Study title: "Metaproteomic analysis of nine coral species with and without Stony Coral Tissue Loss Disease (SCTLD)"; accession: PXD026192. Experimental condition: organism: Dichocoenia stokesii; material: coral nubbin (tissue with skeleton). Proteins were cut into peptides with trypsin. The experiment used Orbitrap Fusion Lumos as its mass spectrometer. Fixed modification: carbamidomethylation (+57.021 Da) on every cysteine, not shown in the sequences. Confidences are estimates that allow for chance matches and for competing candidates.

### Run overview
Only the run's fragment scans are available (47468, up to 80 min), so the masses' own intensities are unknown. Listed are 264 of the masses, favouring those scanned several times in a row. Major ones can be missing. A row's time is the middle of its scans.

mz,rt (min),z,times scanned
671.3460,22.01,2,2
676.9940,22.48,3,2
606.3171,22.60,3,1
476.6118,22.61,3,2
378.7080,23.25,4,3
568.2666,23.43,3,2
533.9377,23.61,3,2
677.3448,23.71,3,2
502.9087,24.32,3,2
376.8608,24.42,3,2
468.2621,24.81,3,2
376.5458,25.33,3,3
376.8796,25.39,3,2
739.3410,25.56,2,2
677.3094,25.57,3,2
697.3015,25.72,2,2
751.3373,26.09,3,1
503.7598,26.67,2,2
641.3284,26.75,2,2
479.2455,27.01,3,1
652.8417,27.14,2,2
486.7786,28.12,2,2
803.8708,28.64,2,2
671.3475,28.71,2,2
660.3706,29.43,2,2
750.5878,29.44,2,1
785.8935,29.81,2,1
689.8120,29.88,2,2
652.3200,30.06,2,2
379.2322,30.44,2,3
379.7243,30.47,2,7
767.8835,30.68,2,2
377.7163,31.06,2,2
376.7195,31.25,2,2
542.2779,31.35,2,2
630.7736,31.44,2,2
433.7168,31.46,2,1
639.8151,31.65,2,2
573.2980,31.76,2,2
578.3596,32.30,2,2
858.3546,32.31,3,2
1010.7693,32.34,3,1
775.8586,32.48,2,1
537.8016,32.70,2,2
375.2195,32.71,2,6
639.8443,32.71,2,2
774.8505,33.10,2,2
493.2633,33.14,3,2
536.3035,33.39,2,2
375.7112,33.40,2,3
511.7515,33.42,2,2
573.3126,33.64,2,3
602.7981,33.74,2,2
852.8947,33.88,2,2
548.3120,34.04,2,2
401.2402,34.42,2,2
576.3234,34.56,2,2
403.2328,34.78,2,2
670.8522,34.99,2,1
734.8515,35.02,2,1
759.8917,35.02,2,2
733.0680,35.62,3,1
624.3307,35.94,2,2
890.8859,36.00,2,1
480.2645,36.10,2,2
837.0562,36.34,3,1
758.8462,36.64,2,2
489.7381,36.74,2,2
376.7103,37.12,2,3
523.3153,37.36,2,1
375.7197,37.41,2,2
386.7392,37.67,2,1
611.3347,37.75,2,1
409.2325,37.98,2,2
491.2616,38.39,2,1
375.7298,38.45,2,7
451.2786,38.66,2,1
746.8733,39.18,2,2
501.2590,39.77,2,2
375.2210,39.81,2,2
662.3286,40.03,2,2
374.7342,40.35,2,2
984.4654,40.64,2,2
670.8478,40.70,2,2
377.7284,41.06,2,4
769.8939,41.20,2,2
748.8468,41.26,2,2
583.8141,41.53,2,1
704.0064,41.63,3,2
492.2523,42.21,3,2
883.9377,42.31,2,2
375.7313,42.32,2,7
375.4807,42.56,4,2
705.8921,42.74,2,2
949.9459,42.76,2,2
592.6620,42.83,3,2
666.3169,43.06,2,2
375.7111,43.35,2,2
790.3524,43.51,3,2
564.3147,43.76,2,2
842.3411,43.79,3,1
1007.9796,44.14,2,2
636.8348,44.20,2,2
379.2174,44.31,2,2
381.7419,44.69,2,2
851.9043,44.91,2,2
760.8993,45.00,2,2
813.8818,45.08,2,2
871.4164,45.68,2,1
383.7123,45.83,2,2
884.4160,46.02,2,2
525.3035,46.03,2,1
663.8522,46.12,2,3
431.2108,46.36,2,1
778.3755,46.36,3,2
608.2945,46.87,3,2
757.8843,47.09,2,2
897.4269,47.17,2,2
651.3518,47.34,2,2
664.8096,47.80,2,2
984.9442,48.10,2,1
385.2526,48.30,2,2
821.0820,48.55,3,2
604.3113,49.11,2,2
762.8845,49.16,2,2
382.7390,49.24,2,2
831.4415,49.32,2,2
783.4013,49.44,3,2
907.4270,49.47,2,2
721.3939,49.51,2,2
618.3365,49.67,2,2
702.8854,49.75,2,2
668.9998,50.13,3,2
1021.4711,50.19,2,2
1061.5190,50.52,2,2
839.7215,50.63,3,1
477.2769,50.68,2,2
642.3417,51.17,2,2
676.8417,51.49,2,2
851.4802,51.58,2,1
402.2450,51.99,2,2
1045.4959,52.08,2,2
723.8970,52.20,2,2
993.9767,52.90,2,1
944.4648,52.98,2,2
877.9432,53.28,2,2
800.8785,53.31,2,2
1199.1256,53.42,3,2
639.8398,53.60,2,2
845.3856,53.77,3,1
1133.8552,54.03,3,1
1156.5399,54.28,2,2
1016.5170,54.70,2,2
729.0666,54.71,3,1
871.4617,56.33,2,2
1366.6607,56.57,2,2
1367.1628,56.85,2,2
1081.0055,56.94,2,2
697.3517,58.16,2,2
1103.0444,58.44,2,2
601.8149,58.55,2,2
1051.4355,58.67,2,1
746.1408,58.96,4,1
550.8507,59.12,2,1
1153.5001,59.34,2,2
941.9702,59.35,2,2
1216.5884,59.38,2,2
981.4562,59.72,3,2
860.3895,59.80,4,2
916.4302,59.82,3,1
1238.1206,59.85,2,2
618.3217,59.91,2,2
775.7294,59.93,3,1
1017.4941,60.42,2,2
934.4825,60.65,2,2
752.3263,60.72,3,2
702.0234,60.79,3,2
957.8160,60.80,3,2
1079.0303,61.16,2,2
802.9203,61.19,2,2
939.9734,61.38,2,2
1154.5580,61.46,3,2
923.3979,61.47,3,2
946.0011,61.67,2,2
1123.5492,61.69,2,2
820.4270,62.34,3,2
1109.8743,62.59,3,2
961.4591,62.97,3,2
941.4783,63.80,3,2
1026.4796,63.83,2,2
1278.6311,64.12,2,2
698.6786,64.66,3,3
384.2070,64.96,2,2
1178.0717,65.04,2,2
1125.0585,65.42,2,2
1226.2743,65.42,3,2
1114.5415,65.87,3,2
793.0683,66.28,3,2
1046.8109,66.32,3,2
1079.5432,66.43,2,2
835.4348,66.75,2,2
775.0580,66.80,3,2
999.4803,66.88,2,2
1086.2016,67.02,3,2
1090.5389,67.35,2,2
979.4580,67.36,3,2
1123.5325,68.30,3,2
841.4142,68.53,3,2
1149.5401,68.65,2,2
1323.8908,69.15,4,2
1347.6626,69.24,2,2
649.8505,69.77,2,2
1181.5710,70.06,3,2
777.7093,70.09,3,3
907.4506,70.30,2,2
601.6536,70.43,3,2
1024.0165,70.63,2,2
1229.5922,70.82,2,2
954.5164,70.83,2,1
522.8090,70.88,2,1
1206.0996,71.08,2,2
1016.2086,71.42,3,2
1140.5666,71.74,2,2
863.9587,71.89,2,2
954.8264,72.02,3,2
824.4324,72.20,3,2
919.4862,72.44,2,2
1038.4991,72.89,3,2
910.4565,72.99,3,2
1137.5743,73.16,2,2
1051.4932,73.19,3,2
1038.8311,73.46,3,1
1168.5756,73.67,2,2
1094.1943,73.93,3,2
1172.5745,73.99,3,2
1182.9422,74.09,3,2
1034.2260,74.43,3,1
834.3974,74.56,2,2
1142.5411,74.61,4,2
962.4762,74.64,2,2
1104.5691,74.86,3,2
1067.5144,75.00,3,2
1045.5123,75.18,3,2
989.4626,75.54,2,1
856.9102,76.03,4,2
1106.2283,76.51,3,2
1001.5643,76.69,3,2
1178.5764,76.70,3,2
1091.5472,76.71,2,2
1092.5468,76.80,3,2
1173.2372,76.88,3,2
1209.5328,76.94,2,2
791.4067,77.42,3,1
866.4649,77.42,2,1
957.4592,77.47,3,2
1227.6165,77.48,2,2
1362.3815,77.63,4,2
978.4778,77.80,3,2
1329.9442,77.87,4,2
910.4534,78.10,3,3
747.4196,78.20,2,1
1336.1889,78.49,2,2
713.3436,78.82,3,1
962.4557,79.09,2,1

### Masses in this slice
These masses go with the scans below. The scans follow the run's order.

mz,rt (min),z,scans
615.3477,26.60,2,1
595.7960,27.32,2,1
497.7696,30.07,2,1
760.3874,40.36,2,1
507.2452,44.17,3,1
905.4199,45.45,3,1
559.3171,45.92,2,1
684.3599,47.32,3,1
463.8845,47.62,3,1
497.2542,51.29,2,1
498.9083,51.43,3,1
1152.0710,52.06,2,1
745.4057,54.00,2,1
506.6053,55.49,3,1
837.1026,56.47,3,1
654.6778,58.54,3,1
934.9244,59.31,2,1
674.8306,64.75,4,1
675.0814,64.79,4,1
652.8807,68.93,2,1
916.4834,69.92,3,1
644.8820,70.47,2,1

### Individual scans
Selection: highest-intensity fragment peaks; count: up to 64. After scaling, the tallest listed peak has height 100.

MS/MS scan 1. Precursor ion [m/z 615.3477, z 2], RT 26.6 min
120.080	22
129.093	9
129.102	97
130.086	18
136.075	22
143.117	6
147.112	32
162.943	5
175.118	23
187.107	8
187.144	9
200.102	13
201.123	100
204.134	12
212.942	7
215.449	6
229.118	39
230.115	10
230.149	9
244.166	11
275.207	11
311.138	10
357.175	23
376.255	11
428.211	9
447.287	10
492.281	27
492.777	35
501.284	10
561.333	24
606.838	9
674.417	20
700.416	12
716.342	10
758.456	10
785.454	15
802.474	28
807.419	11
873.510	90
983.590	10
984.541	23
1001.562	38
Peptide: DLQAQLNTAKK, probability 99%
Assigned peaks:
120.080	22	?
129.093	9	?
129.102	97	y1-H2O
130.086	18	y1-NH3
136.075	22	?
143.117	6	?
147.112	32	y1
162.943	5	?
175.118	23	?
187.107	8	?
187.144	9	?
200.102	13	internal QA
201.123	100	a2
204.134	12	?
212.942	7	?
215.449	6	?
229.118	39	b2
230.115	10	?
230.149	9	?
244.166	11	?
275.207	11	y2
311.138	10	?
357.175	23	b3
376.255	11	?
428.211	9	b4
447.287	10	y4
492.281	27	y9-H2O++
492.777	35	y9-NH3++
501.284	10	y9++
561.333	24	y5
606.838	9	?
674.417	20	y6
700.416	12	?
716.342	10	?
758.456	10	?
785.454	15	y7-NH3
802.474	28	y7
807.419	11	?
873.510	90	y8
983.590	10	?
984.541	23	y9-NH3
1001.562	38	y9

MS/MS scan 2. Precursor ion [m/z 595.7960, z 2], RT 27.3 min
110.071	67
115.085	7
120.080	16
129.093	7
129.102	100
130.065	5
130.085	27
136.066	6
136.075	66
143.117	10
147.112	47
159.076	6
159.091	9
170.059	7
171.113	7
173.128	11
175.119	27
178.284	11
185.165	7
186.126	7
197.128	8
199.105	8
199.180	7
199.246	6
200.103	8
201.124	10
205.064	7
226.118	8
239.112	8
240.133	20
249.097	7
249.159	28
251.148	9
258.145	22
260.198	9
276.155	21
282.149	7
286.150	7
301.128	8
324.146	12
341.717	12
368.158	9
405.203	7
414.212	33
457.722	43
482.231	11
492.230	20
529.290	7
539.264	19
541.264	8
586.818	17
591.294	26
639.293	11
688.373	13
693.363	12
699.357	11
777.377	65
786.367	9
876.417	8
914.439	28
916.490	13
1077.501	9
Peptide: IYHWVSEEK, probability 99%
Assigned peaks:
110.071	67	immonium H
115.085	7	?
120.080	16	?
129.093	7	?
129.102	100	y1-H2O
130.065	5	?
130.085	27	y1-NH3
136.066	6	?
136.075	66	immonium Y
143.117	10	?
147.112	47	y1
159.076	6	?
159.091	9	immonium W
170.059	7	?
171.113	7	?
173.128	11	?
175.119	27	?
178.284	11	?
185.165	7	?
186.126	7	?
197.128	8	?
199.105	8	?
199.180	7	?
199.246	6	?
200.103	8	?
201.124	10	?
205.064	7	?
226.118	8	?
239.112	8	?
240.133	20	?
249.097	7	?
249.159	28	a2
251.148	9	?
258.145	22	y2-H2O
260.198	9	?
276.155	21	y2
282.149	7	?
286.150	7	?
301.128	8	internal YH
324.146	12	internal HW
341.717	12	?
368.158	9	?
405.203	7	y3
414.212	33	b3
457.722	43	y7++
482.231	11	?
492.230	20	y4
529.290	7	?
539.264	19	y8++
541.264	8	?
586.818	17	?
591.294	26	y5
639.293	11	?
688.373	13	?
693.363	12	?
699.357	11	b5
777.377	65	y6
786.367	9	?
876.417	8	?
914.439	28	y7
916.490	13	?
1077.501	9	y8

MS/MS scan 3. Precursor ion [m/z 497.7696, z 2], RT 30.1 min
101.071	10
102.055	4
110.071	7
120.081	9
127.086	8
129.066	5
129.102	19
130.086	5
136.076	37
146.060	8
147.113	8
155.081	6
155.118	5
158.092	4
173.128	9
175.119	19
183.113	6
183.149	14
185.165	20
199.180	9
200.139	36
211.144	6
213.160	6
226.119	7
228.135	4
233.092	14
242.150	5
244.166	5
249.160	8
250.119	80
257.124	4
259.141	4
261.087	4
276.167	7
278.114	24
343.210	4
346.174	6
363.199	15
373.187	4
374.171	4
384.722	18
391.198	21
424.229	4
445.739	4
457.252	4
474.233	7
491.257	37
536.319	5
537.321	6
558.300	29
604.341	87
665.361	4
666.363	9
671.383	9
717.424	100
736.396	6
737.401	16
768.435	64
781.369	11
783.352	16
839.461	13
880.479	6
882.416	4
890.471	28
Peptide: NYLLQSTR, probability 99%
Assigned peaks:
101.071	10	immonium Q
102.055	4	?
110.071	7	?
120.081	9	?
127.086	8	?
129.066	5	?
129.102	19	?
130.086	5	?
136.076	37	immonium Y
146.060	8	?
147.113	8	?
155.081	6	?
155.118	5	?
158.092	4	y1-NH3
173.128	9	?
175.119	19	y1
183.113	6	?
183.149	14	?
185.165	20	?
199.180	9	?
200.139	36	?
211.144	6	?
213.160	6	?
226.119	7	?
228.135	4	?
233.092	14	?
242.150	5	internal LQ
244.166	5	?
249.160	8	?
250.119	80	a2
257.124	4	?
259.141	4	y2-NH3
261.087	4	b2-NH3
276.167	7	y2
278.114	24	b2
343.210	4	?
346.174	6	y3-NH3
363.199	15	y3
373.187	4	b3-H2O
374.171	4	b3-NH3
384.722	18	?
391.198	21	b3
424.229	4	?
445.739	4	?
457.252	4	?
474.233	7	y4-NH3
491.257	37	y4
536.319	5	?
537.321	6	?
558.300	29	?
604.341	87	y5
665.361	4	?
666.363	9	?
671.383	9	?
717.424	100	y6
736.396	6	?
737.401	16	?
768.435	64	?
781.369	11	?
783.352	16	?
839.461	13	?
880.479	6	?
882.416	4	?
890.471	28	?

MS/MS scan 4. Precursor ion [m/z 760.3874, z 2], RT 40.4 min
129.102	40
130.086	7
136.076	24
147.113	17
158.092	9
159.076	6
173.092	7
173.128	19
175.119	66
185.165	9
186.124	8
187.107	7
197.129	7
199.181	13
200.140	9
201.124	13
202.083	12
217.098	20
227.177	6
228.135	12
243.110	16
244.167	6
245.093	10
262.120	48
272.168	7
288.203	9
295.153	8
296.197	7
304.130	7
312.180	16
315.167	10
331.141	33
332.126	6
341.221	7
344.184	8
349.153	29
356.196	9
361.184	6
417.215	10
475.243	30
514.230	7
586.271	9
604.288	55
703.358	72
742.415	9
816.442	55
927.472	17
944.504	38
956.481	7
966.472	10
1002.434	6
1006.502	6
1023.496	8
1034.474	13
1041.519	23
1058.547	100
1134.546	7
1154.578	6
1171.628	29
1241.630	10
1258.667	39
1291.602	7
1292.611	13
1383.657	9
Peptide: no confident match

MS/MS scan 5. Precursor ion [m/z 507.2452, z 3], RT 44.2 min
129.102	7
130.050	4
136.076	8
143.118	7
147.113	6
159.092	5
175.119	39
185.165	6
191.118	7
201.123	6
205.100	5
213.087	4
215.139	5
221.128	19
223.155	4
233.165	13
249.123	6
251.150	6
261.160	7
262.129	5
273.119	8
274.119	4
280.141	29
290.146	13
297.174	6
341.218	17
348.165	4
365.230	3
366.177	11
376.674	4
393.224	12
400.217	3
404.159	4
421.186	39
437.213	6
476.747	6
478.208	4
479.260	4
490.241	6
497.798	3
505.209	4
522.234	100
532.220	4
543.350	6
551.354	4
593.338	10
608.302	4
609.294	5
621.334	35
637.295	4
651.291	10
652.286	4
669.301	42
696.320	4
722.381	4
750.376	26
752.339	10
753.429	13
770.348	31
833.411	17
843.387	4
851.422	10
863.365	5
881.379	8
Peptide: AAHLDIETFTMDR, probability 99%
Assigned peaks:
129.102	7	?
130.050	4	?
136.076	8	?
143.118	7	?
147.113	6	?
159.092	5	?
175.119	39	y1
185.165	6	?
191.118	7	?
201.123	6	?
205.100	5	?
213.087	4	?
215.139	5	?
221.128	19	internal TF-CO
223.155	4	internal HL-CO
233.165	13	?
249.123	6	internal TF
251.150	6	internal HL
261.160	7	?
262.129	5	b3-H2O
273.119	8	y2-NH3
274.119	4	?
280.141	29	b3
290.146	13	y2
297.174	6	?
341.218	17	?
348.165	4	?
365.230	3	a4
366.177	11	internal HLD
376.674	4	y6-H2O++
393.224	12	b4
400.217	3	?
404.159	4	y3-NH3
421.186	39	y3
437.213	6	internal AHLD
476.747	6	?
478.208	4	?
479.260	4	internal HLDI
490.241	6	b5-H2O
497.798	3	?
505.209	4	y4-NH3
522.234	100	y4
532.220	4	?
543.350	6	?
551.354	4	?
593.338	10	a6
608.302	4	?
609.294	5	?
621.334	35	b6
637.295	4	?
651.291	10	y5-H2O
652.286	4	?
669.301	42	y5
696.320	4	?
722.381	4	a7
750.376	26	b7
752.339	10	y6-H2O
753.429	13	?
770.348	31	y6
833.411	17	b8-H2O
843.387	4	?
851.422	10	b8
863.365	5	?
881.379	8	y7-H2O

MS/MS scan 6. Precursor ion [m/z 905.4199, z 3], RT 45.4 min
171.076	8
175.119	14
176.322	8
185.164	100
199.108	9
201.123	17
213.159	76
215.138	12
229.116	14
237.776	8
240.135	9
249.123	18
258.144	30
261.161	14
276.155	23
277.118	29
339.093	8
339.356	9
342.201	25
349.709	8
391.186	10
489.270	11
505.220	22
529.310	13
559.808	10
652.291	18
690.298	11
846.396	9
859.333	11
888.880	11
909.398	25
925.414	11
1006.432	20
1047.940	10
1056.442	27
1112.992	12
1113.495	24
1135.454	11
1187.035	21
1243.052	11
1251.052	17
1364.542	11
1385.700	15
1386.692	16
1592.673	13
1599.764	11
Peptide: LVEFLTSFHNDRTEDEQFNDEK picked at isotope +1, probability 90%
Assigned peaks:
171.076	8	?
175.119	14	?
176.322	8	?
185.164	100	a2
199.108	9	?
201.123	17	internal VE-CO
213.159	76	b2
215.138	12	internal LT
229.116	14	internal VE
237.776	8	?
240.135	9	?
249.123	18	internal EF-CO
258.144	30	y2-H2O
261.161	14	internal FL
276.155	23	y2
277.118	29	internal EF
339.093	8	?
339.356	9	?
342.201	25	b3
349.709	8	?
391.186	10	y3
489.270	11	b4
505.220	22	y4
529.310	13	?
559.808	10	?
652.291	18	y5
690.298	11	?
846.396	9	?
859.333	11	?
888.880	11	y14++
909.398	25	y7
925.414	11	?
1006.432	20	?
1047.940	10	y17-NH3++
1056.442	27	y17++
1112.992	12	y18++
1113.495	24	y18++ M+1
1135.454	11	y9-H2O
1187.035	21	?
1243.052	11	?
1251.052	17	y20++
1364.542	11	?
1385.700	15	?
1386.692	16	?
1592.673	13	?
1599.764	11	?

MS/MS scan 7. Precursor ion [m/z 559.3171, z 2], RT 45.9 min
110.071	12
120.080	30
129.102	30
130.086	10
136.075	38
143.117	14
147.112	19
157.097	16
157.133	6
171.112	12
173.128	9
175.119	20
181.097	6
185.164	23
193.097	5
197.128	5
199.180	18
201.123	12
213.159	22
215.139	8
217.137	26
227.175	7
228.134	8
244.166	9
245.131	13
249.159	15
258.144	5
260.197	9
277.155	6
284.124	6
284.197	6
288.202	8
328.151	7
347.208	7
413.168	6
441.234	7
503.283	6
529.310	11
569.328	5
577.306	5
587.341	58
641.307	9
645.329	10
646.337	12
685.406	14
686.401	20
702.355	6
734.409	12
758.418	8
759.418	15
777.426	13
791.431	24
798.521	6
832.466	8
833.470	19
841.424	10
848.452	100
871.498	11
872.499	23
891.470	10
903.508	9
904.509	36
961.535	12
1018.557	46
Peptide: VGLGGFPTELK, probability 99%
Assigned peaks:
110.071	12	?
120.080	30	immonium F
129.102	30	a2
130.086	10	y1-NH3
136.075	38	?
143.117	14	?
147.112	19	y1
157.097	16	b2
157.133	6	?
171.112	12	?
173.128	9	?
175.119	20	?
181.097	6	?
185.164	23	?
193.097	5	?
197.128	5	?
199.180	18	?
201.123	12	?
213.159	22	?
215.139	8	?
217.137	26	?
227.175	7	?
228.134	8	internal GLG
244.166	9	?
245.131	13	?
249.159	15	?
258.144	5	?
260.197	9	y2
277.155	6	?
284.124	6	?
284.197	6	?
288.202	8	?
328.151	7	internal PTE
347.208	7	?
413.168	6	?
441.234	7	internal PTEL
503.283	6	?
529.310	11	?
569.328	5	y5-H2O
577.306	5	?
587.341	58	y5
641.307	9	?
645.329	10	?
646.337	12	?
685.406	14	?
686.401	20	?
702.355	6	?
734.409	12	y6
758.418	8	?
759.418	15	?
777.426	13	?
791.431	24	y7
798.521	6	?
832.466	8	?
833.470	19	?
841.424	10	?
848.452	100	y8
871.498	11	?
872.499	23	?
891.470	10	?
903.508	9	?
904.509	36	?
961.535	12	y9
1018.557	46	y10

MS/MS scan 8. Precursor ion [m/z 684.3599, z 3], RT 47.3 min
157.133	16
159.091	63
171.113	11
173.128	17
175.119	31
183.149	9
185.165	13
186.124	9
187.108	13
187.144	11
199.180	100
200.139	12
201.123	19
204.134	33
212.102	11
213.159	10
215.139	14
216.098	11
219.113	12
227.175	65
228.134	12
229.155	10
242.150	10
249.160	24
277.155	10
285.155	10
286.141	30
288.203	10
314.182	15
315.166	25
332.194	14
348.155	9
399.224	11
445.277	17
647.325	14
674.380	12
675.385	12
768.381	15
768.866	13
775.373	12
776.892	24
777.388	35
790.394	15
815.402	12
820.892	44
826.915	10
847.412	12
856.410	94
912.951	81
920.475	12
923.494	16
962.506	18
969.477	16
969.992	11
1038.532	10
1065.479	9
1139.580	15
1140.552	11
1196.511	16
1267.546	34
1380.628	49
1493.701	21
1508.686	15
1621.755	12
Peptide: LLIASEETYRDLSN[Deamidated]IQGK, probability 95%
Assigned peaks:
157.133	16	?
159.091	63	?
171.113	11	?
173.128	17	internal LS-CO
175.119	31	?
183.149	9	?
185.165	13	?
186.124	9	y2-H2O
187.108	13	y2-NH3
187.144	11	?
199.180	100	a2
200.139	12	?
201.123	19	internal LS
204.134	33	y2
212.102	11	?
213.159	10	?
215.139	14	?
216.098	11	?
219.113	12	?
227.175	65	b2
228.134	12	?
229.155	10	?
242.150	10	internal IQ
249.160	24	?
277.155	10	?
285.155	10	?
286.141	30	?
288.203	10	?
314.182	15	y3-H2O
315.166	25	y3-NH3
332.194	14	y3
348.155	9	?
399.224	11	?
445.277	17	y4
647.325	14	?
674.380	12	?
675.385	12	?
768.381	15	?
768.866	13	y13-NH3++
775.373	12	?
776.892	24	?
777.388	35	?
790.394	15	?
815.402	12	?
820.892	44	y14++
826.915	10	?
847.412	12	y15-H2O++
856.410	94	y15++
912.951	81	y16++
920.475	12	?
923.494	16	?
962.506	18	?
969.477	16	?
969.992	11	?
1038.532	10	?
1065.479	9	?
1139.580	15	?
1140.552	11	?
1196.511	16	?
1267.546	34	?
1380.628	49	?
1493.701	21	?
1508.686	15	?
1621.755	12	?

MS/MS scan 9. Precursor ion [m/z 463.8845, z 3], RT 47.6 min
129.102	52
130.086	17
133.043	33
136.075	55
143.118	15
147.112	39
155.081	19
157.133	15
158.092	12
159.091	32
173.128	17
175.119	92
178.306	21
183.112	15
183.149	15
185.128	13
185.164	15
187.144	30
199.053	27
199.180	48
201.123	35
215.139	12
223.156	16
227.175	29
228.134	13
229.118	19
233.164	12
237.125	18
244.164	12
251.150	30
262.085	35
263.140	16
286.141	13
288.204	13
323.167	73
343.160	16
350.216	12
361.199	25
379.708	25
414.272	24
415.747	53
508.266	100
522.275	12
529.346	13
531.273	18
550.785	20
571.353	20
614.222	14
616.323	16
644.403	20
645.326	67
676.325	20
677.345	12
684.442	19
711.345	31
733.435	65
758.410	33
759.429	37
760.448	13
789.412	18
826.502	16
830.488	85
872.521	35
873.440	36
Peptide: CEGGLDLHFWR, probability 99%
Assigned peaks:
129.102	52	?
130.086	17	?
133.043	33	a1
136.075	55	?
143.118	15	?
147.112	39	?
155.081	19	?
157.133	15	?
158.092	12	y1-NH3
159.091	32	immonium W
173.128	17	?
175.119	92	y1
178.306	21	?
183.112	15	?
183.149	15	?
185.128	13	?
185.164	15	?
187.144	30	?
199.053	27	?
199.180	48	?
201.123	35	?
215.139	12	?
223.156	16	?
227.175	29	?
228.134	13	internal GGL
229.118	19	?
233.164	12	?
237.125	18	?
244.164	12	?
251.150	30	?
262.085	35	a2
263.140	16	?
286.141	13	internal GLD
288.204	13	?
323.167	73	y4++
343.160	16	internal GGLD
350.216	12	?
361.199	25	y2
379.708	25	y5++
414.272	24	?
415.747	53	?
508.266	100	y3
522.275	12	y8++
529.346	13	?
531.273	18	?
550.785	20	y9++
571.353	20	?
614.222	14	b6-H2O
616.323	16	?
644.403	20	?
645.326	67	y4
676.325	20	?
677.345	12	?
684.442	19	?
711.345	31	?
733.435	65	?
758.410	33	y5
759.429	37	?
760.448	13	?
789.412	18	?
826.502	16	?
830.488	85	?
872.521	35	?
873.440	36	y6

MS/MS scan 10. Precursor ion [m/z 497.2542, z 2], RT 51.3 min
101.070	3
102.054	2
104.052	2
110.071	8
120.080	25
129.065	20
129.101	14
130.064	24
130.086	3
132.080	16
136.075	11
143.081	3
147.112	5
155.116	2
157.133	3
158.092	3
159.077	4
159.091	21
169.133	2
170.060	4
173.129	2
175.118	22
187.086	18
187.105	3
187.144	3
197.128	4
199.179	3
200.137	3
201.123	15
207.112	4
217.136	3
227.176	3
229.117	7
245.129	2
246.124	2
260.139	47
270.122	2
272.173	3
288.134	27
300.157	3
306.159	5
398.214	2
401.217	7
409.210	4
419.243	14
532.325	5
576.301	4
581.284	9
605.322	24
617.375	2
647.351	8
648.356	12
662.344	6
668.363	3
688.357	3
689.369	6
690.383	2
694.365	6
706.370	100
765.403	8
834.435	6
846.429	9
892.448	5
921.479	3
Peptide: TWTWLMR, probability 99%
Assigned peaks:
101.070	3	?
102.054	2	?
104.052	2	immonium M
110.071	8	?
120.080	25	?
129.065	20	?
129.101	14	?
130.064	24	?
130.086	3	?
132.080	16	?
136.075	11	?
143.081	3	?
147.112	5	?
155.116	2	?
157.133	3	?
158.092	3	y1-NH3
159.077	4	?
159.091	21	immonium W
169.133	2	?
170.060	4	?
173.129	2	?
175.118	22	y1
187.086	18	?
187.105	3	?
187.144	3	?
197.128	4	?
199.179	3	?
200.137	3	?
201.123	15	?
207.112	4	?
217.136	3	?
227.176	3	?
229.117	7	?
245.129	2	?
246.124	2	?
260.139	47	a2
270.122	2	b2-H2O
272.173	3	?
288.134	27	b2
300.157	3	?
306.159	5	y2
398.214	2	?
401.217	7	internal TWL
409.210	4	?
419.243	14	y3
532.325	5	?
576.301	4	?
581.284	9	?
605.322	24	y4
617.375	2	?
647.351	8	?
648.356	12	?
662.344	6	?
668.363	3	?
688.357	3	?
689.369	6	?
690.383	2	?
694.365	6	?
706.370	100	y5
765.403	8	?
834.435	6	?
846.429	9	?
892.448	5	y6
921.479	3	?

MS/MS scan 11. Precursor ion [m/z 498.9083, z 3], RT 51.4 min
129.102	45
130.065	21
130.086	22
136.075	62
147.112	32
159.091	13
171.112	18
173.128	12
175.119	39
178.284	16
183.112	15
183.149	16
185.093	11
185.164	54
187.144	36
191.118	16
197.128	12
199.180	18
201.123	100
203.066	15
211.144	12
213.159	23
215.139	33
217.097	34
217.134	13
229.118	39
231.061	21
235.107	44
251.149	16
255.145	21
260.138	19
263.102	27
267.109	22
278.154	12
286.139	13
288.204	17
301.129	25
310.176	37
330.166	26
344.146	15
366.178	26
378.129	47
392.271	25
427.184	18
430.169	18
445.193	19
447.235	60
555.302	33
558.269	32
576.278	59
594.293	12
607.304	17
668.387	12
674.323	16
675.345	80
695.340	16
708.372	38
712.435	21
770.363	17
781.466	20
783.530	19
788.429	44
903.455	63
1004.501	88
Peptide: FDDLTDLVEHYK, probability 99%
Assigned peaks:
129.102	45	y1-H2O
130.065	21	?
130.086	22	y1-NH3
136.075	62	immonium Y
147.112	32	y1
159.091	13	?
171.112	18	?
173.128	12	?
175.119	39	?
178.284	16	?
183.112	15	?
183.149	16	?
185.093	11	?
185.164	54	?
187.144	36	?
191.118	16	?
197.128	12	?
199.180	18	?
201.123	100	?
203.066	15	?
211.144	12	?
213.159	23	?
215.139	33	?
217.097	34	?
217.134	13	?
229.118	39	?
231.061	21	?
235.107	44	a2
251.149	16	?
255.145	21	?
260.138	19	?
263.102	27	b2
267.109	22	?
278.154	12	?
286.139	13	?
288.204	17	?
301.129	25	?
310.176	37	y2
330.166	26	internal DLT
344.146	15	internal DDL
366.178	26	internal VEH
378.129	47	b3
392.271	25	?
427.184	18	?
430.169	18	internal EHY
445.193	19	internal DDLT
447.235	60	y3
555.302	33	?
558.269	32	y4-H2O
576.278	59	y4
594.293	12	?
607.304	17	?
668.387	12	?
674.323	16	y11++
675.345	80	y5
695.340	16	?
708.372	38	?
712.435	21	?
770.363	17	?
781.466	20	?
783.530	19	?
788.429	44	y6
903.455	63	y7
1004.501	88	y8

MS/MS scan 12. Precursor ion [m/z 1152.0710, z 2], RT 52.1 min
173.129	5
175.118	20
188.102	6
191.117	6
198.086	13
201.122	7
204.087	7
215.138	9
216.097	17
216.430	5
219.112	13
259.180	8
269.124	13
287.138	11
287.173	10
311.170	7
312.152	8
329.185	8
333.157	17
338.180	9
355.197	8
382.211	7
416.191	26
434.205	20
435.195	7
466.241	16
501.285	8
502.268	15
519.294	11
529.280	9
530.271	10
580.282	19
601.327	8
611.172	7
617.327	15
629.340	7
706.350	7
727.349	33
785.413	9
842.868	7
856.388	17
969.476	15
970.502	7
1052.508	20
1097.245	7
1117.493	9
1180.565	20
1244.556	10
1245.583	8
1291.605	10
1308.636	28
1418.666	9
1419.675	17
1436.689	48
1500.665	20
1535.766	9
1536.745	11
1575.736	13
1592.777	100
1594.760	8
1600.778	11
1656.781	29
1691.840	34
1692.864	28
Peptide: FANTLVGVQQEM[Oxidation]LEFNQYR, probability 90%
Assigned peaks:
173.129	5	?
175.118	20	y1
188.102	6	?
191.117	6	a2
198.086	13	?
201.122	7	?
204.087	7	?
215.138	9	?
216.097	17	?
216.430	5	?
219.112	13	b2
259.180	8	?
269.124	13	?
287.138	11	?
287.173	10	?
311.170	7	?
312.152	8	?
329.185	8	?
333.157	17	b3
338.180	9	y2
355.197	8	?
382.211	7	?
416.191	26	b4-H2O
434.205	20	b4
435.195	7	?
466.241	16	y3
501.285	8	?
502.268	15	?
519.294	11	?
529.280	9	b5-H2O
530.271	10	?
580.282	19	y4
601.327	8	?
611.172	7	?
617.327	15	?
629.340	7	?
706.350	7	?
727.349	33	y5
785.413	9	b8-NH3
842.868	7	?
856.388	17	y6
969.476	15	y7
970.502	7	?
1052.508	20	y8-CH4SO
1097.245	7	?
1117.493	9	?
1180.565	20	?
1244.556	10	?
1245.583	8	?
1291.605	10	?
1308.636	28	?
1418.666	9	?
1419.675	17	?
1436.689	48	?
1500.665	20	?
1535.766	9	?
1536.745	11	y12-CH4SO
1575.736	13	?
1592.777	100	?
1594.760	8	?
1600.778	11	?
1656.781	29	?
1691.840	34	?
1692.864	28	?

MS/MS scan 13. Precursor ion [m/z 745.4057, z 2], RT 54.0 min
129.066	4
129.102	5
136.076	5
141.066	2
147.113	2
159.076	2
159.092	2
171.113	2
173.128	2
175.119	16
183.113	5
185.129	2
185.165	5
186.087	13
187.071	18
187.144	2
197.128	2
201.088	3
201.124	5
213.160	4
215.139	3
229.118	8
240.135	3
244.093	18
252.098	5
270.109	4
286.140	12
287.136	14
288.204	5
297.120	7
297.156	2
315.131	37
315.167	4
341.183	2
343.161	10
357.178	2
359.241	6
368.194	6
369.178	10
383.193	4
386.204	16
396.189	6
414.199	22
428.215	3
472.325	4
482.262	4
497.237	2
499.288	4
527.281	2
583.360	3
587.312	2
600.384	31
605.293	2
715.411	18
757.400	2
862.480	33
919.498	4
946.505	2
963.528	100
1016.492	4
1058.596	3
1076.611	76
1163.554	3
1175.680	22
Peptide: AGGEVITFDQLALR, probability 99%
Assigned peaks:
129.066	4	b2
129.102	5	?
136.076	5	?
141.066	2	?
147.113	2	?
159.076	2	internal GE-CO
159.092	2	?
171.113	2	?
173.128	2	?
175.119	16	y1
183.113	5	?
185.129	2	internal LA
185.165	5	internal VI-CO
186.087	13	b3
187.071	18	internal GE
187.144	2	internal IT-CO
197.128	2	internal IT-H2O
201.088	3	?
201.124	5	internal EV-CO
213.160	4	internal VI
215.139	3	internal IT
229.118	8	internal EV
240.135	3	?
244.093	18	internal DQ
252.098	5	?
270.109	4	?
286.140	12	internal GEV
287.136	14	a4
288.204	5	y2
297.120	7	b4-H2O
297.156	2	?
315.131	37	b4
315.167	4	?
341.183	2	?
343.161	10	internal GGEV
357.178	2	internal DQL
359.241	6	y3
368.194	6	?
369.178	10	?
383.193	4	?
386.204	16	a5
396.189	6	b5-H2O
414.199	22	b5
428.215	3	internal DQLA
472.325	4	y4
482.262	4	y8++
497.237	2	?
499.288	4	a6
527.281	2	b6
583.360	3	y5-NH3
587.312	2	?
600.384	31	y5
605.293	2	?
715.411	18	y6
757.400	2	?
862.480	33	y7
919.498	4	?
946.505	2	y8-NH3
963.528	100	y8
1016.492	4	?
1058.596	3	y9-H2O
1076.611	76	y9
1163.554	3	?
1175.680	22	y10

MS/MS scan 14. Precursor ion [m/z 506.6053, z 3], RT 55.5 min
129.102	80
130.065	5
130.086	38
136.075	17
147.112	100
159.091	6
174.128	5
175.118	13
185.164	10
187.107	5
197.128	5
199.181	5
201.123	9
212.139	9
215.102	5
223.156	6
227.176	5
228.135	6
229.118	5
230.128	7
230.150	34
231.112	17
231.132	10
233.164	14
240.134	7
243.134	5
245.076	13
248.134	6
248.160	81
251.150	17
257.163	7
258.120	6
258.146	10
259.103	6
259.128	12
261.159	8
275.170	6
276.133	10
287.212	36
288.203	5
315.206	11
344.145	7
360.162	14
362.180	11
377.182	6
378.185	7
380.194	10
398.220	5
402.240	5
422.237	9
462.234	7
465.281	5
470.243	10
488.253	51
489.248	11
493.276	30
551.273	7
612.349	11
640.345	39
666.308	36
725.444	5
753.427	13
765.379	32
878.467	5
Peptide: HLELFLVDEFQK, probability 99%
Assigned peaks:
129.102	80	y1-H2O
130.065	5	?
130.086	38	y1-NH3
136.075	17	?
147.112	100	y1
159.091	6	?
174.128	5	?
175.118	13	?
185.164	10	?
187.107	5	?
197.128	5	?
199.181	5	?
201.123	9	?
212.139	9	?
215.102	5	?
223.156	6	a2
227.176	5	?
228.135	6	?
229.118	5	?
230.128	7	?
230.150	34	?
231.112	17	?
231.132	10	?
233.164	14	?
240.134	7	?
243.134	5	?
245.076	13	?
248.134	6	?
248.160	81	?
251.150	17	b2
257.163	7	y2-H2O
258.120	6	?
258.146	10	y2-NH3
259.103	6	?
259.128	12	?
261.159	8	?
275.170	6	y2
276.133	10	?
287.212	36	?
288.203	5	?
315.206	11	?
344.145	7	internal VDE
360.162	14	?
362.180	11	b3-H2O
377.182	6	?
378.185	7	?
380.194	10	b3
398.220	5	?
402.240	5	?
422.237	9	y3
462.234	7	?
465.281	5	a4
470.243	10	?
488.253	51	?
489.248	11	?
493.276	30	b4
551.273	7	y4
612.349	11	a5
640.345	39	b5
666.308	36	y5
725.444	5	?
753.427	13	b6
765.379	32	y6
878.467	5	y7

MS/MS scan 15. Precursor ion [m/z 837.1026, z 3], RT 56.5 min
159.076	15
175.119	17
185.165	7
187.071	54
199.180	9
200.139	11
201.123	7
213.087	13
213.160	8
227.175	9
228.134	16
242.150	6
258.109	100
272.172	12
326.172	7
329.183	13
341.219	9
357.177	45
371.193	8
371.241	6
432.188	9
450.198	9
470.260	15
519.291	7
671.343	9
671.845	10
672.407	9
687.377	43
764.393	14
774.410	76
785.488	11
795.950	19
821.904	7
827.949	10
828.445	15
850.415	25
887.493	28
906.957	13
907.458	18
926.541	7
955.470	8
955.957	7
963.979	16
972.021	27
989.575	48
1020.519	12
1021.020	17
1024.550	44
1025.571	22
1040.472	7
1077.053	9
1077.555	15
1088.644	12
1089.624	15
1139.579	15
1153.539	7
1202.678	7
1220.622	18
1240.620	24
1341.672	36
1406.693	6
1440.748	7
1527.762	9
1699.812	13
Peptide: DAAVLLNLGDSVTTDHISPAGSISR, probability 99%
Assigned peaks:
159.076	15	a2
175.119	17	y1
185.165	7	internal VL-CO
187.071	54	b2
199.180	9	internal LL-CO
200.139	11	internal LN-CO
201.123	7	internal VT
213.087	13	?
213.160	8	internal VL
227.175	9	internal LL
228.134	16	internal LN
242.150	6	internal AAV
258.109	100	b3
272.172	12	?
326.172	7	?
329.183	13	a4
341.219	9	internal LLN
357.177	45	b4
371.193	8	?
371.241	6	?
432.188	9	?
450.198	9	?
470.260	15	b5
519.291	7	y5
671.343	9	y13++
671.845	10	y13++ M+1
672.407	9	?
687.377	43	y7
764.393	14	y15++
774.410	76	y8
785.488	11	?
795.950	19	?
821.904	7	y16++
827.949	10	?
828.445	15	?
850.415	25	y17++
887.493	28	y9
906.957	13	y18++
907.458	18	y18++ M+1
926.541	7	?
955.470	8	y19-NH3++
955.957	7	?
963.979	16	y19++
972.021	27	?
989.575	48	?
1020.519	12	y20++
1021.020	17	y20++ M+1
1024.550	44	y10
1025.571	22	?
1040.472	7	?
1077.053	9	y21++
1077.555	15	y21++ M+1
1088.644	12	?
1089.624	15	?
1139.579	15	y11
1153.539	7	?
1202.678	7	?
1220.622	18	?
1240.620	24	y12
1341.672	36	y13
1406.693	6	?
1440.748	7	y14
1527.762	9	y15
1699.812	13	y17

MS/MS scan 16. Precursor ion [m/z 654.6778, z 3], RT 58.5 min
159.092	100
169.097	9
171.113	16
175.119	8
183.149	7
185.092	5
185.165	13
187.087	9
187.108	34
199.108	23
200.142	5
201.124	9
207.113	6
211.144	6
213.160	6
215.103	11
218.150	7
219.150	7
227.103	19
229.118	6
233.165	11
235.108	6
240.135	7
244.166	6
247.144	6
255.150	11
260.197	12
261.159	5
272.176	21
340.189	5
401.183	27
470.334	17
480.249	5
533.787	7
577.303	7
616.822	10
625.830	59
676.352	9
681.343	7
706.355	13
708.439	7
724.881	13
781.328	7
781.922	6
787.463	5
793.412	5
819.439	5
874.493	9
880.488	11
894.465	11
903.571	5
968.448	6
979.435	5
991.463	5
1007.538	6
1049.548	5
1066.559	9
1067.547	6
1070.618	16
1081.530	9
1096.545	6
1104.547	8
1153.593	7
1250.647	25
Peptide: DVWLPTPSWGN[Deamidated]HTPILK, probability 95%
Assigned peaks:
159.092	100	immonium W
169.097	9	?
171.113	16	internal PT-CO
175.119	8	?
183.149	7	internal LP-CO
185.092	5	internal PS
185.165	13	?
187.087	9	?
187.108	34	a2
199.108	23	internal PT
200.142	5	?
201.124	9	?
207.113	6	?
211.144	6	internal LP
213.160	6	?
215.103	11	b2
218.150	7	?
219.150	7	?
227.103	19	?
229.118	6	?
233.165	11	?
235.108	6	?
240.135	7	?
244.166	6	?
247.144	6	?
255.150	11	?
260.197	12	y2
261.159	5	?
272.176	21	?
340.189	5	?
401.183	27	b3
470.334	17	y4
480.249	5	?
533.787	7	y9++
577.303	7	y10++
616.822	10	y11-H2O++
625.830	59	y11++
676.352	9	y12++
681.343	7	?
706.355	13	?
708.439	7	y6
724.881	13	y13++
781.328	7	?
781.922	6	?
787.463	5	?
793.412	5	?
819.439	5	?
874.493	9	?
880.488	11	y8
894.465	11	?
903.571	5	?
968.448	6	?
979.435	5	?
991.463	5	?
1007.538	6	?
1049.548	5	y9-NH3
1066.559	9	y9
1067.547	6	?
1070.618	16	?
1081.530	9	?
1096.545	6	?
1104.547	8	?
1153.593	7	y10
1250.647	25	y11

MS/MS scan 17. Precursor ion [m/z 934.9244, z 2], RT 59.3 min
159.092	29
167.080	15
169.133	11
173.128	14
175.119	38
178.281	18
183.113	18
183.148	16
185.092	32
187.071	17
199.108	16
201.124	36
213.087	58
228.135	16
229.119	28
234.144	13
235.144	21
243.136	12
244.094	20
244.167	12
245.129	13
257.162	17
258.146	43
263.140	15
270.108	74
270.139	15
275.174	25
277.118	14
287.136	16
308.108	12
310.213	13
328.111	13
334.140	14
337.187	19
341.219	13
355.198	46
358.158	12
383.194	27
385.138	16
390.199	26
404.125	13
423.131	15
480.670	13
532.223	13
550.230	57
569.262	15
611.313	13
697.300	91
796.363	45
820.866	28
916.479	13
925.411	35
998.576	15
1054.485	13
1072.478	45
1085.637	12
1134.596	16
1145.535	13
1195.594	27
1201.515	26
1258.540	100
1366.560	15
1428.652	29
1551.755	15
Peptide: IDPDGLGEFEVFCDQK, probability 99%
Assigned peaks:
159.092	29	?
167.080	15	?
169.133	11	?
173.128	14	?
175.119	38	?
178.281	18	?
183.113	18	?
183.148	16	?
185.092	32	internal DP-CO
187.071	17	internal GE
199.108	16	?
201.124	36	a2
213.087	58	internal DP
228.135	16	internal GLG
229.119	28	b2
234.144	13	?
235.144	21	?
243.136	12	?
244.094	20	internal DQ
244.167	12	?
245.129	13	?
257.162	17	y2-H2O
258.146	43	y2-NH3
263.140	15	?
270.108	74	internal PDG
270.139	15	?
275.174	25	y2
277.118	14	internal EF
287.136	16	?
308.108	12	internal FC
310.213	13	?
328.111	13	?
334.140	14	internal GEF
337.187	19	?
341.219	13	?
355.198	46	?
358.158	12	?
383.194	27	internal PDGL
385.138	16	internal DPDG
390.199	26	y3
404.125	13	internal CDQ
423.131	15	internal FCD
480.670	13	?
532.223	13	y4-H2O
550.230	57	y4
569.262	15	?
611.313	13	b6
697.300	91	y5
796.363	45	y6
820.866	28	y14++
916.479	13	?
925.411	35	y7
998.576	15	?
1054.485	13	y8-H2O
1072.478	45	y8
1085.637	12	?
1134.596	16	?
1145.535	13	?
1195.594	27	?
1201.515	26	y9
1258.540	100	y10
1366.560	15	?
1428.652	29	y12
1551.755	15	?

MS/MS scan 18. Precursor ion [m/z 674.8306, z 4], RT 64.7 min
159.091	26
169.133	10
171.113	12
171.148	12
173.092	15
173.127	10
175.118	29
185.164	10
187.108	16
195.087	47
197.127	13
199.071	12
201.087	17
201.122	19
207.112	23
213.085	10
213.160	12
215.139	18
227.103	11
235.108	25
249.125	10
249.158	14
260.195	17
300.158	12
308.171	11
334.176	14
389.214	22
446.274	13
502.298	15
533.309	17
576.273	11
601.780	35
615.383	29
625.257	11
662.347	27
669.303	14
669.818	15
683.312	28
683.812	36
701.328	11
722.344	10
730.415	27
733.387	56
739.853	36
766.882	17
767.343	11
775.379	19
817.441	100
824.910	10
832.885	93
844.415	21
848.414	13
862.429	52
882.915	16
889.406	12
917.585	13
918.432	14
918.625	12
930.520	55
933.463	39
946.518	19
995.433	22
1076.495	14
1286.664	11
Peptide: GHLDDSLQAHQYLADVAEAESWLK, probability 99%
Assigned peaks:
159.091	26	immonium W
169.133	10	?
171.113	12	?
171.148	12	?
173.092	15	?
173.127	10	?
175.118	29	?
185.164	10	?
187.108	16	?
195.087	47	b2
197.127	13	?
199.071	12	?
201.087	17	?
201.122	19	?
207.112	23	?
213.085	10	?
213.160	12	?
215.139	18	?
227.103	11	?
235.108	25	?
249.125	10	?
249.158	14	?
260.195	17	y2
300.158	12	?
308.171	11	b3
334.176	14	?
389.214	22	?
446.274	13	y3
502.298	15	?
533.309	17	y4
576.273	11	?
601.780	35	b11++
615.383	29	?
625.257	11	b6
662.347	27	y5
669.303	14	?
669.818	15	?
683.312	28	b12++
683.812	36	b12++ M+1
701.328	11	?
722.344	10	?
730.415	27	?
733.387	56	y6
739.853	36	b13++
766.882	17	?
767.343	11	?
775.379	19	b14++
817.441	100	?
824.910	10	?
832.885	93	b15++
844.415	21	y7-H2O
848.414	13	?
862.429	52	y7
882.915	16	?
889.406	12	?
917.585	13	?
918.432	14	?
918.625	12	?
930.520	55	?
933.463	39	y8
946.518	19	?
995.433	22	?
1076.495	14	?
1286.664	11	?

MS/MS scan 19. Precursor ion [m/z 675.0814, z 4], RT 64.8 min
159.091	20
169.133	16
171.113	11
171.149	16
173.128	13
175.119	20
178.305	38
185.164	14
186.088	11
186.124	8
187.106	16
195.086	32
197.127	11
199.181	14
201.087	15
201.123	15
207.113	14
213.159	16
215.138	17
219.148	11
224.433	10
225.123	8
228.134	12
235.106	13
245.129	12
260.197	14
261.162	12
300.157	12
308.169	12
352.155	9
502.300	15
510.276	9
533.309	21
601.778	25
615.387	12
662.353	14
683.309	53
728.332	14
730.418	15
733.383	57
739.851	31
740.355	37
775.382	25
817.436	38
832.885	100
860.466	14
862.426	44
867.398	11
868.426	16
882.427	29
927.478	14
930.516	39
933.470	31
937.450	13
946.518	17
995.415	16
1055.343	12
Peptide: GHLDDSLQAHQYLADVAEAESWLK picked at isotope +1, probability 99%
Assigned peaks:
159.091	20	immonium W
169.133	16	?
171.113	11	internal VA
171.149	16	?
173.128	13	internal SL-CO
175.119	20	?
178.305	38	?
185.164	14	?
186.088	11	?
186.124	8	?
187.106	16	?
195.086	32	b2
197.127	11	?
199.181	14	?
201.087	15	internal AE
201.123	15	internal SL
207.113	14	?
213.159	16	?
215.138	17	?
219.148	11	?
224.433	10	?
225.123	8	?
228.134	12	?
235.106	13	?
245.129	12	?
260.197	14	y2
261.162	12	?
300.157	12	internal LAD
308.169	12	b3
352.155	9	?
502.300	15	?
510.276	9	?
533.309	21	y4
601.778	25	b11++
615.387	12	?
662.353	14	y5
683.309	53	b12++
728.332	14	?
730.418	15	?
733.383	57	y6
739.851	31	b13++
740.355	37	b13++ M+1
775.382	25	b14++
817.436	38	?
832.885	100	b15++
860.466	14	?
862.426	44	y7
867.398	11	?
868.426	16	?
882.427	29	b16++
927.478	14	?
930.516	39	?
933.470	31	y8
937.450	13	b9
946.518	17	?
995.415	16	?
1055.343	12	?

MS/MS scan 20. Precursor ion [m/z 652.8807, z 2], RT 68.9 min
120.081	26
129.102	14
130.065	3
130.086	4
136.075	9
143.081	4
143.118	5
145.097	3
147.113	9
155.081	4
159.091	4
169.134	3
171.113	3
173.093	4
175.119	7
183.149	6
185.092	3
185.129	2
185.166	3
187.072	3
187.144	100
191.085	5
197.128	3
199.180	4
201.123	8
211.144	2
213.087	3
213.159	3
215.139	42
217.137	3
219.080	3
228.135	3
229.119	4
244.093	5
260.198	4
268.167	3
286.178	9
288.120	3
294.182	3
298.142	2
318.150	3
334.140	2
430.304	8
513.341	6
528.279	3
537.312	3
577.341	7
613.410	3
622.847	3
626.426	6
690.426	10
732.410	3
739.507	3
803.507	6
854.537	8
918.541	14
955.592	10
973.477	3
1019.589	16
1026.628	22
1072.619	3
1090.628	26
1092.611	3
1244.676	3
Peptide: TLATDILM[Oxidation]GLLK, probability 95%
Assigned peaks:
120.081	26	?
129.102	14	y1-H2O
130.065	3	?
130.086	4	y1-NH3
136.075	9	?
143.081	4	?
143.118	5	internal GL-CO
145.097	3	internal AT-CO
147.113	9	y1
155.081	4	internal AT-H2O
159.091	4	?
169.134	3	?
171.113	3	internal GL
173.093	4	internal AT
175.119	7	?
183.149	6	?
185.092	3	?
185.129	2	internal LA
185.166	3	?
187.072	3	?
187.144	100	a2
191.085	5	?
197.128	3	b2-H2O
199.180	4	?
201.123	8	internal DI-CO
211.144	2	?
213.087	3	?
213.159	3	?
215.139	42	b2
217.137	3	?
219.080	3	?
228.135	3	?
229.119	4	internal DI
244.093	5	?
260.198	4	y2
268.167	3	b3-H2O
286.178	9	b3
288.120	3	internal ATD
294.182	3	?
298.142	2	?
318.150	3	internal LM[Oxidation]G
334.140	2	?
430.304	8	y4
513.341	6	y5-CH4SO
528.279	3	?
537.312	3	y10-NH3++
577.341	7	y5
613.410	3	?
622.847	3	?
626.426	6	y6-CH4SO
690.426	10	y6
732.410	3	?
739.507	3	y7-CH4SO
803.507	6	y7
854.537	8	y8-CH4SO
918.541	14	y8
955.592	10	y9-CH4SO
973.477	3	?
1019.589	16	y9
1026.628	22	y10-CH4SO
1072.619	3	y10-H2O
1090.628	26	y10
1092.611	3	?
1244.676	3	?

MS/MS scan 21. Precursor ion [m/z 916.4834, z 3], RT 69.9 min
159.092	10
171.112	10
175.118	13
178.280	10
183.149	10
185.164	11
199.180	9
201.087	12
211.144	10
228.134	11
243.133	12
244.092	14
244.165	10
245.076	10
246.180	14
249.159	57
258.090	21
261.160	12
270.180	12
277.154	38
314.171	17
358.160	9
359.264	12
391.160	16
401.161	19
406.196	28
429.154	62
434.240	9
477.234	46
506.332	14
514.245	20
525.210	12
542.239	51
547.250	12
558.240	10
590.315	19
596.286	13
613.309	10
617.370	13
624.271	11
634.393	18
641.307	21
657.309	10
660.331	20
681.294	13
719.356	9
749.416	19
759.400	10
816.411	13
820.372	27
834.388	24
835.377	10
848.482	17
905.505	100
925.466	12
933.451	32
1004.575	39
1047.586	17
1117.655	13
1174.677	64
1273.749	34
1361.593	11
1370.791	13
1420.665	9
Peptide: YIEAIEN[Deamidated]VPCGNIVGLVGVDQFLVK, probability 99%
Assigned peaks:
159.092	10	?
171.112	10	internal GL
175.118	13	?
178.280	10	?
183.149	10	?
185.164	11	?
199.180	9	?
201.087	12	internal EA
211.144	10	?
228.134	11	internal NI
243.133	12	internal IE
244.092	14	internal DQ
244.165	10	?
245.076	10	internal EN[Deamidated]
246.180	14	y2
249.159	57	a2
258.090	21	internal PC
261.160	12	internal FL
270.180	12	internal IVG
277.154	38	b2
314.171	17	internal IEA
358.160	9	internal IEN[Deamidated]
359.264	12	y3
391.160	16	internal DQF
401.161	19	?
406.196	28	b3
429.154	62	internal PCGN
434.240	9	?
477.234	46	b4
506.332	14	y4
514.245	20	?
525.210	12	?
542.239	51	internal PCGNI
547.250	12	?
558.240	10	?
590.315	19	b5
596.286	13	?
613.309	10	?
617.370	13	y5-NH3
624.271	11	?
634.393	18	y5
641.307	21	internal PCGNIV
657.309	10	?
660.331	20	?
681.294	13	?
719.356	9	b6
749.416	19	y6
759.400	10	?
816.411	13	?
820.372	27	?
834.388	24	b7
835.377	10	?
848.482	17	y7
905.505	100	y8
925.466	12	?
933.451	32	b8
1004.575	39	y9
1047.586	17	?
1117.655	13	y10
1174.677	64	y11
1273.749	34	y12
1361.593	11	b12
1370.791	13	?
1420.665	9	?

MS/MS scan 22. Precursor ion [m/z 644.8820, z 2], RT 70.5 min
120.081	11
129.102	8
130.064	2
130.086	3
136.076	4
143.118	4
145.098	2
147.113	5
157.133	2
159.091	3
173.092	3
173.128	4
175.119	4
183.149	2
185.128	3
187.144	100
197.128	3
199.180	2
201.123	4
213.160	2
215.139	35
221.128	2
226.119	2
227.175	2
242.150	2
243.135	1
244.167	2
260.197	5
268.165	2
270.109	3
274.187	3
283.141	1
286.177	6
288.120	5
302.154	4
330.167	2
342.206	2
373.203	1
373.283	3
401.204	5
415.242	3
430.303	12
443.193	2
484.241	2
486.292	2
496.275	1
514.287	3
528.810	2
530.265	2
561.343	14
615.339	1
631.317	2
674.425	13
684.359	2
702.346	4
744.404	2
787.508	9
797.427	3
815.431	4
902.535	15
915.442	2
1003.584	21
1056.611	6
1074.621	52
Compared with scan 20, this peptide measures about 16.00 Da lighter. Recurring here: scan 20's b2, b3, y1, y2 and y4. Shifted by that mass: that scan's y5 to 561.343, y6 to 674.425, y7 to 787.508, y8 to 902.535, y9 to 1003.584.
Peptide: TLATDILMGLLK, probability 95%
Assigned peaks:
120.081	11	?
129.102	8	y1-H2O
130.064	2	?
130.086	3	y1-NH3
136.076	4	?
143.118	4	?
145.098	2	internal AT-CO
147.113	5	y1
157.133	2	internal LA-CO
159.091	3	?
173.092	3	internal AT
173.128	4	?
175.119	4	?
183.149	2	?
185.128	3	internal LA
187.144	100	a2
197.128	3	b2-H2O
199.180	2	internal IL-CO
201.123	4	?
213.160	2	?
215.139	35	b2
221.128	2	?
226.119	2	?
227.175	2	internal IL
242.150	2	?
243.135	1	?
244.167	2	?
260.197	5	y2
268.165	2	b3-H2O
270.109	3	internal ATD-H2O
274.187	3	?
283.141	1	?
286.177	6	b3
288.120	5	internal ATD
302.154	4	internal LMG
330.167	2	internal TDI
342.206	2	?
373.203	1	?
373.283	3	y3
401.204	5	internal LATD
415.242	3	?
430.303	12	y4
443.193	2	?
484.241	2	b5-H2O
486.292	2	?
496.275	1	?
514.287	3	?
528.810	2	y10-H2O++
530.265	2	?
561.343	14	y5
615.339	1	b6
631.317	2	?
674.425	13	y6
684.359	2	?
702.346	4	?
744.404	2	?
787.508	9	y7
797.427	3	?
815.431	4	?
902.535	15	y8
915.442	2	?
1003.584	21	y9
1056.611	6	y10-H2O
1074.621	52	y10

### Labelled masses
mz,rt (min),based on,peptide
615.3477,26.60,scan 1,DLQAQLNTAKK
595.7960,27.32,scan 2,IYHWVSEEK
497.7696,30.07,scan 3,NYLLQSTR
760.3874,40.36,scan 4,unassigned
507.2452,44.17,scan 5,AAHLDIETFTMDR
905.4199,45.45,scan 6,LVEFLTSFHNDRTEDEQFNDEK picked at isotope +1
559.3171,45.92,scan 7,VGLGGFPTELK
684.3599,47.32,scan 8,LLIASEETYRDLSN[Deamidated]IQGK
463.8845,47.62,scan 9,CEGGLDLHFWR
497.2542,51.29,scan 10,TWTWLMR
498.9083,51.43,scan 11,FDDLTDLVEHYK
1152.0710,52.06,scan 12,FANTLVGVQQEM[Oxidation]LEFNQYR
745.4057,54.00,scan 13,AGGEVITFDQLALR
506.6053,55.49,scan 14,HLELFLVDEFQK
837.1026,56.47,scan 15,DAAVLLNLGDSVTTDHISPAGSISR
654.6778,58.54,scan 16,DVWLPTPSWGN[Deamidated]HTPILK
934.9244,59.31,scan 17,IDPDGLGEFEVFCDQK
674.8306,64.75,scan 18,GHLDDSLQAHQYLADVAEAESWLK
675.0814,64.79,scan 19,GHLDDSLQAHQYLADVAEAESWLK picked at isotope +1
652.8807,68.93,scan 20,TLATDILM[Oxidation]GLLK
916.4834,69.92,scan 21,YIEAIEN[Deamidated]VPCGNIVGLVGVDQFLVK
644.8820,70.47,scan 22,TLATDILMGLLK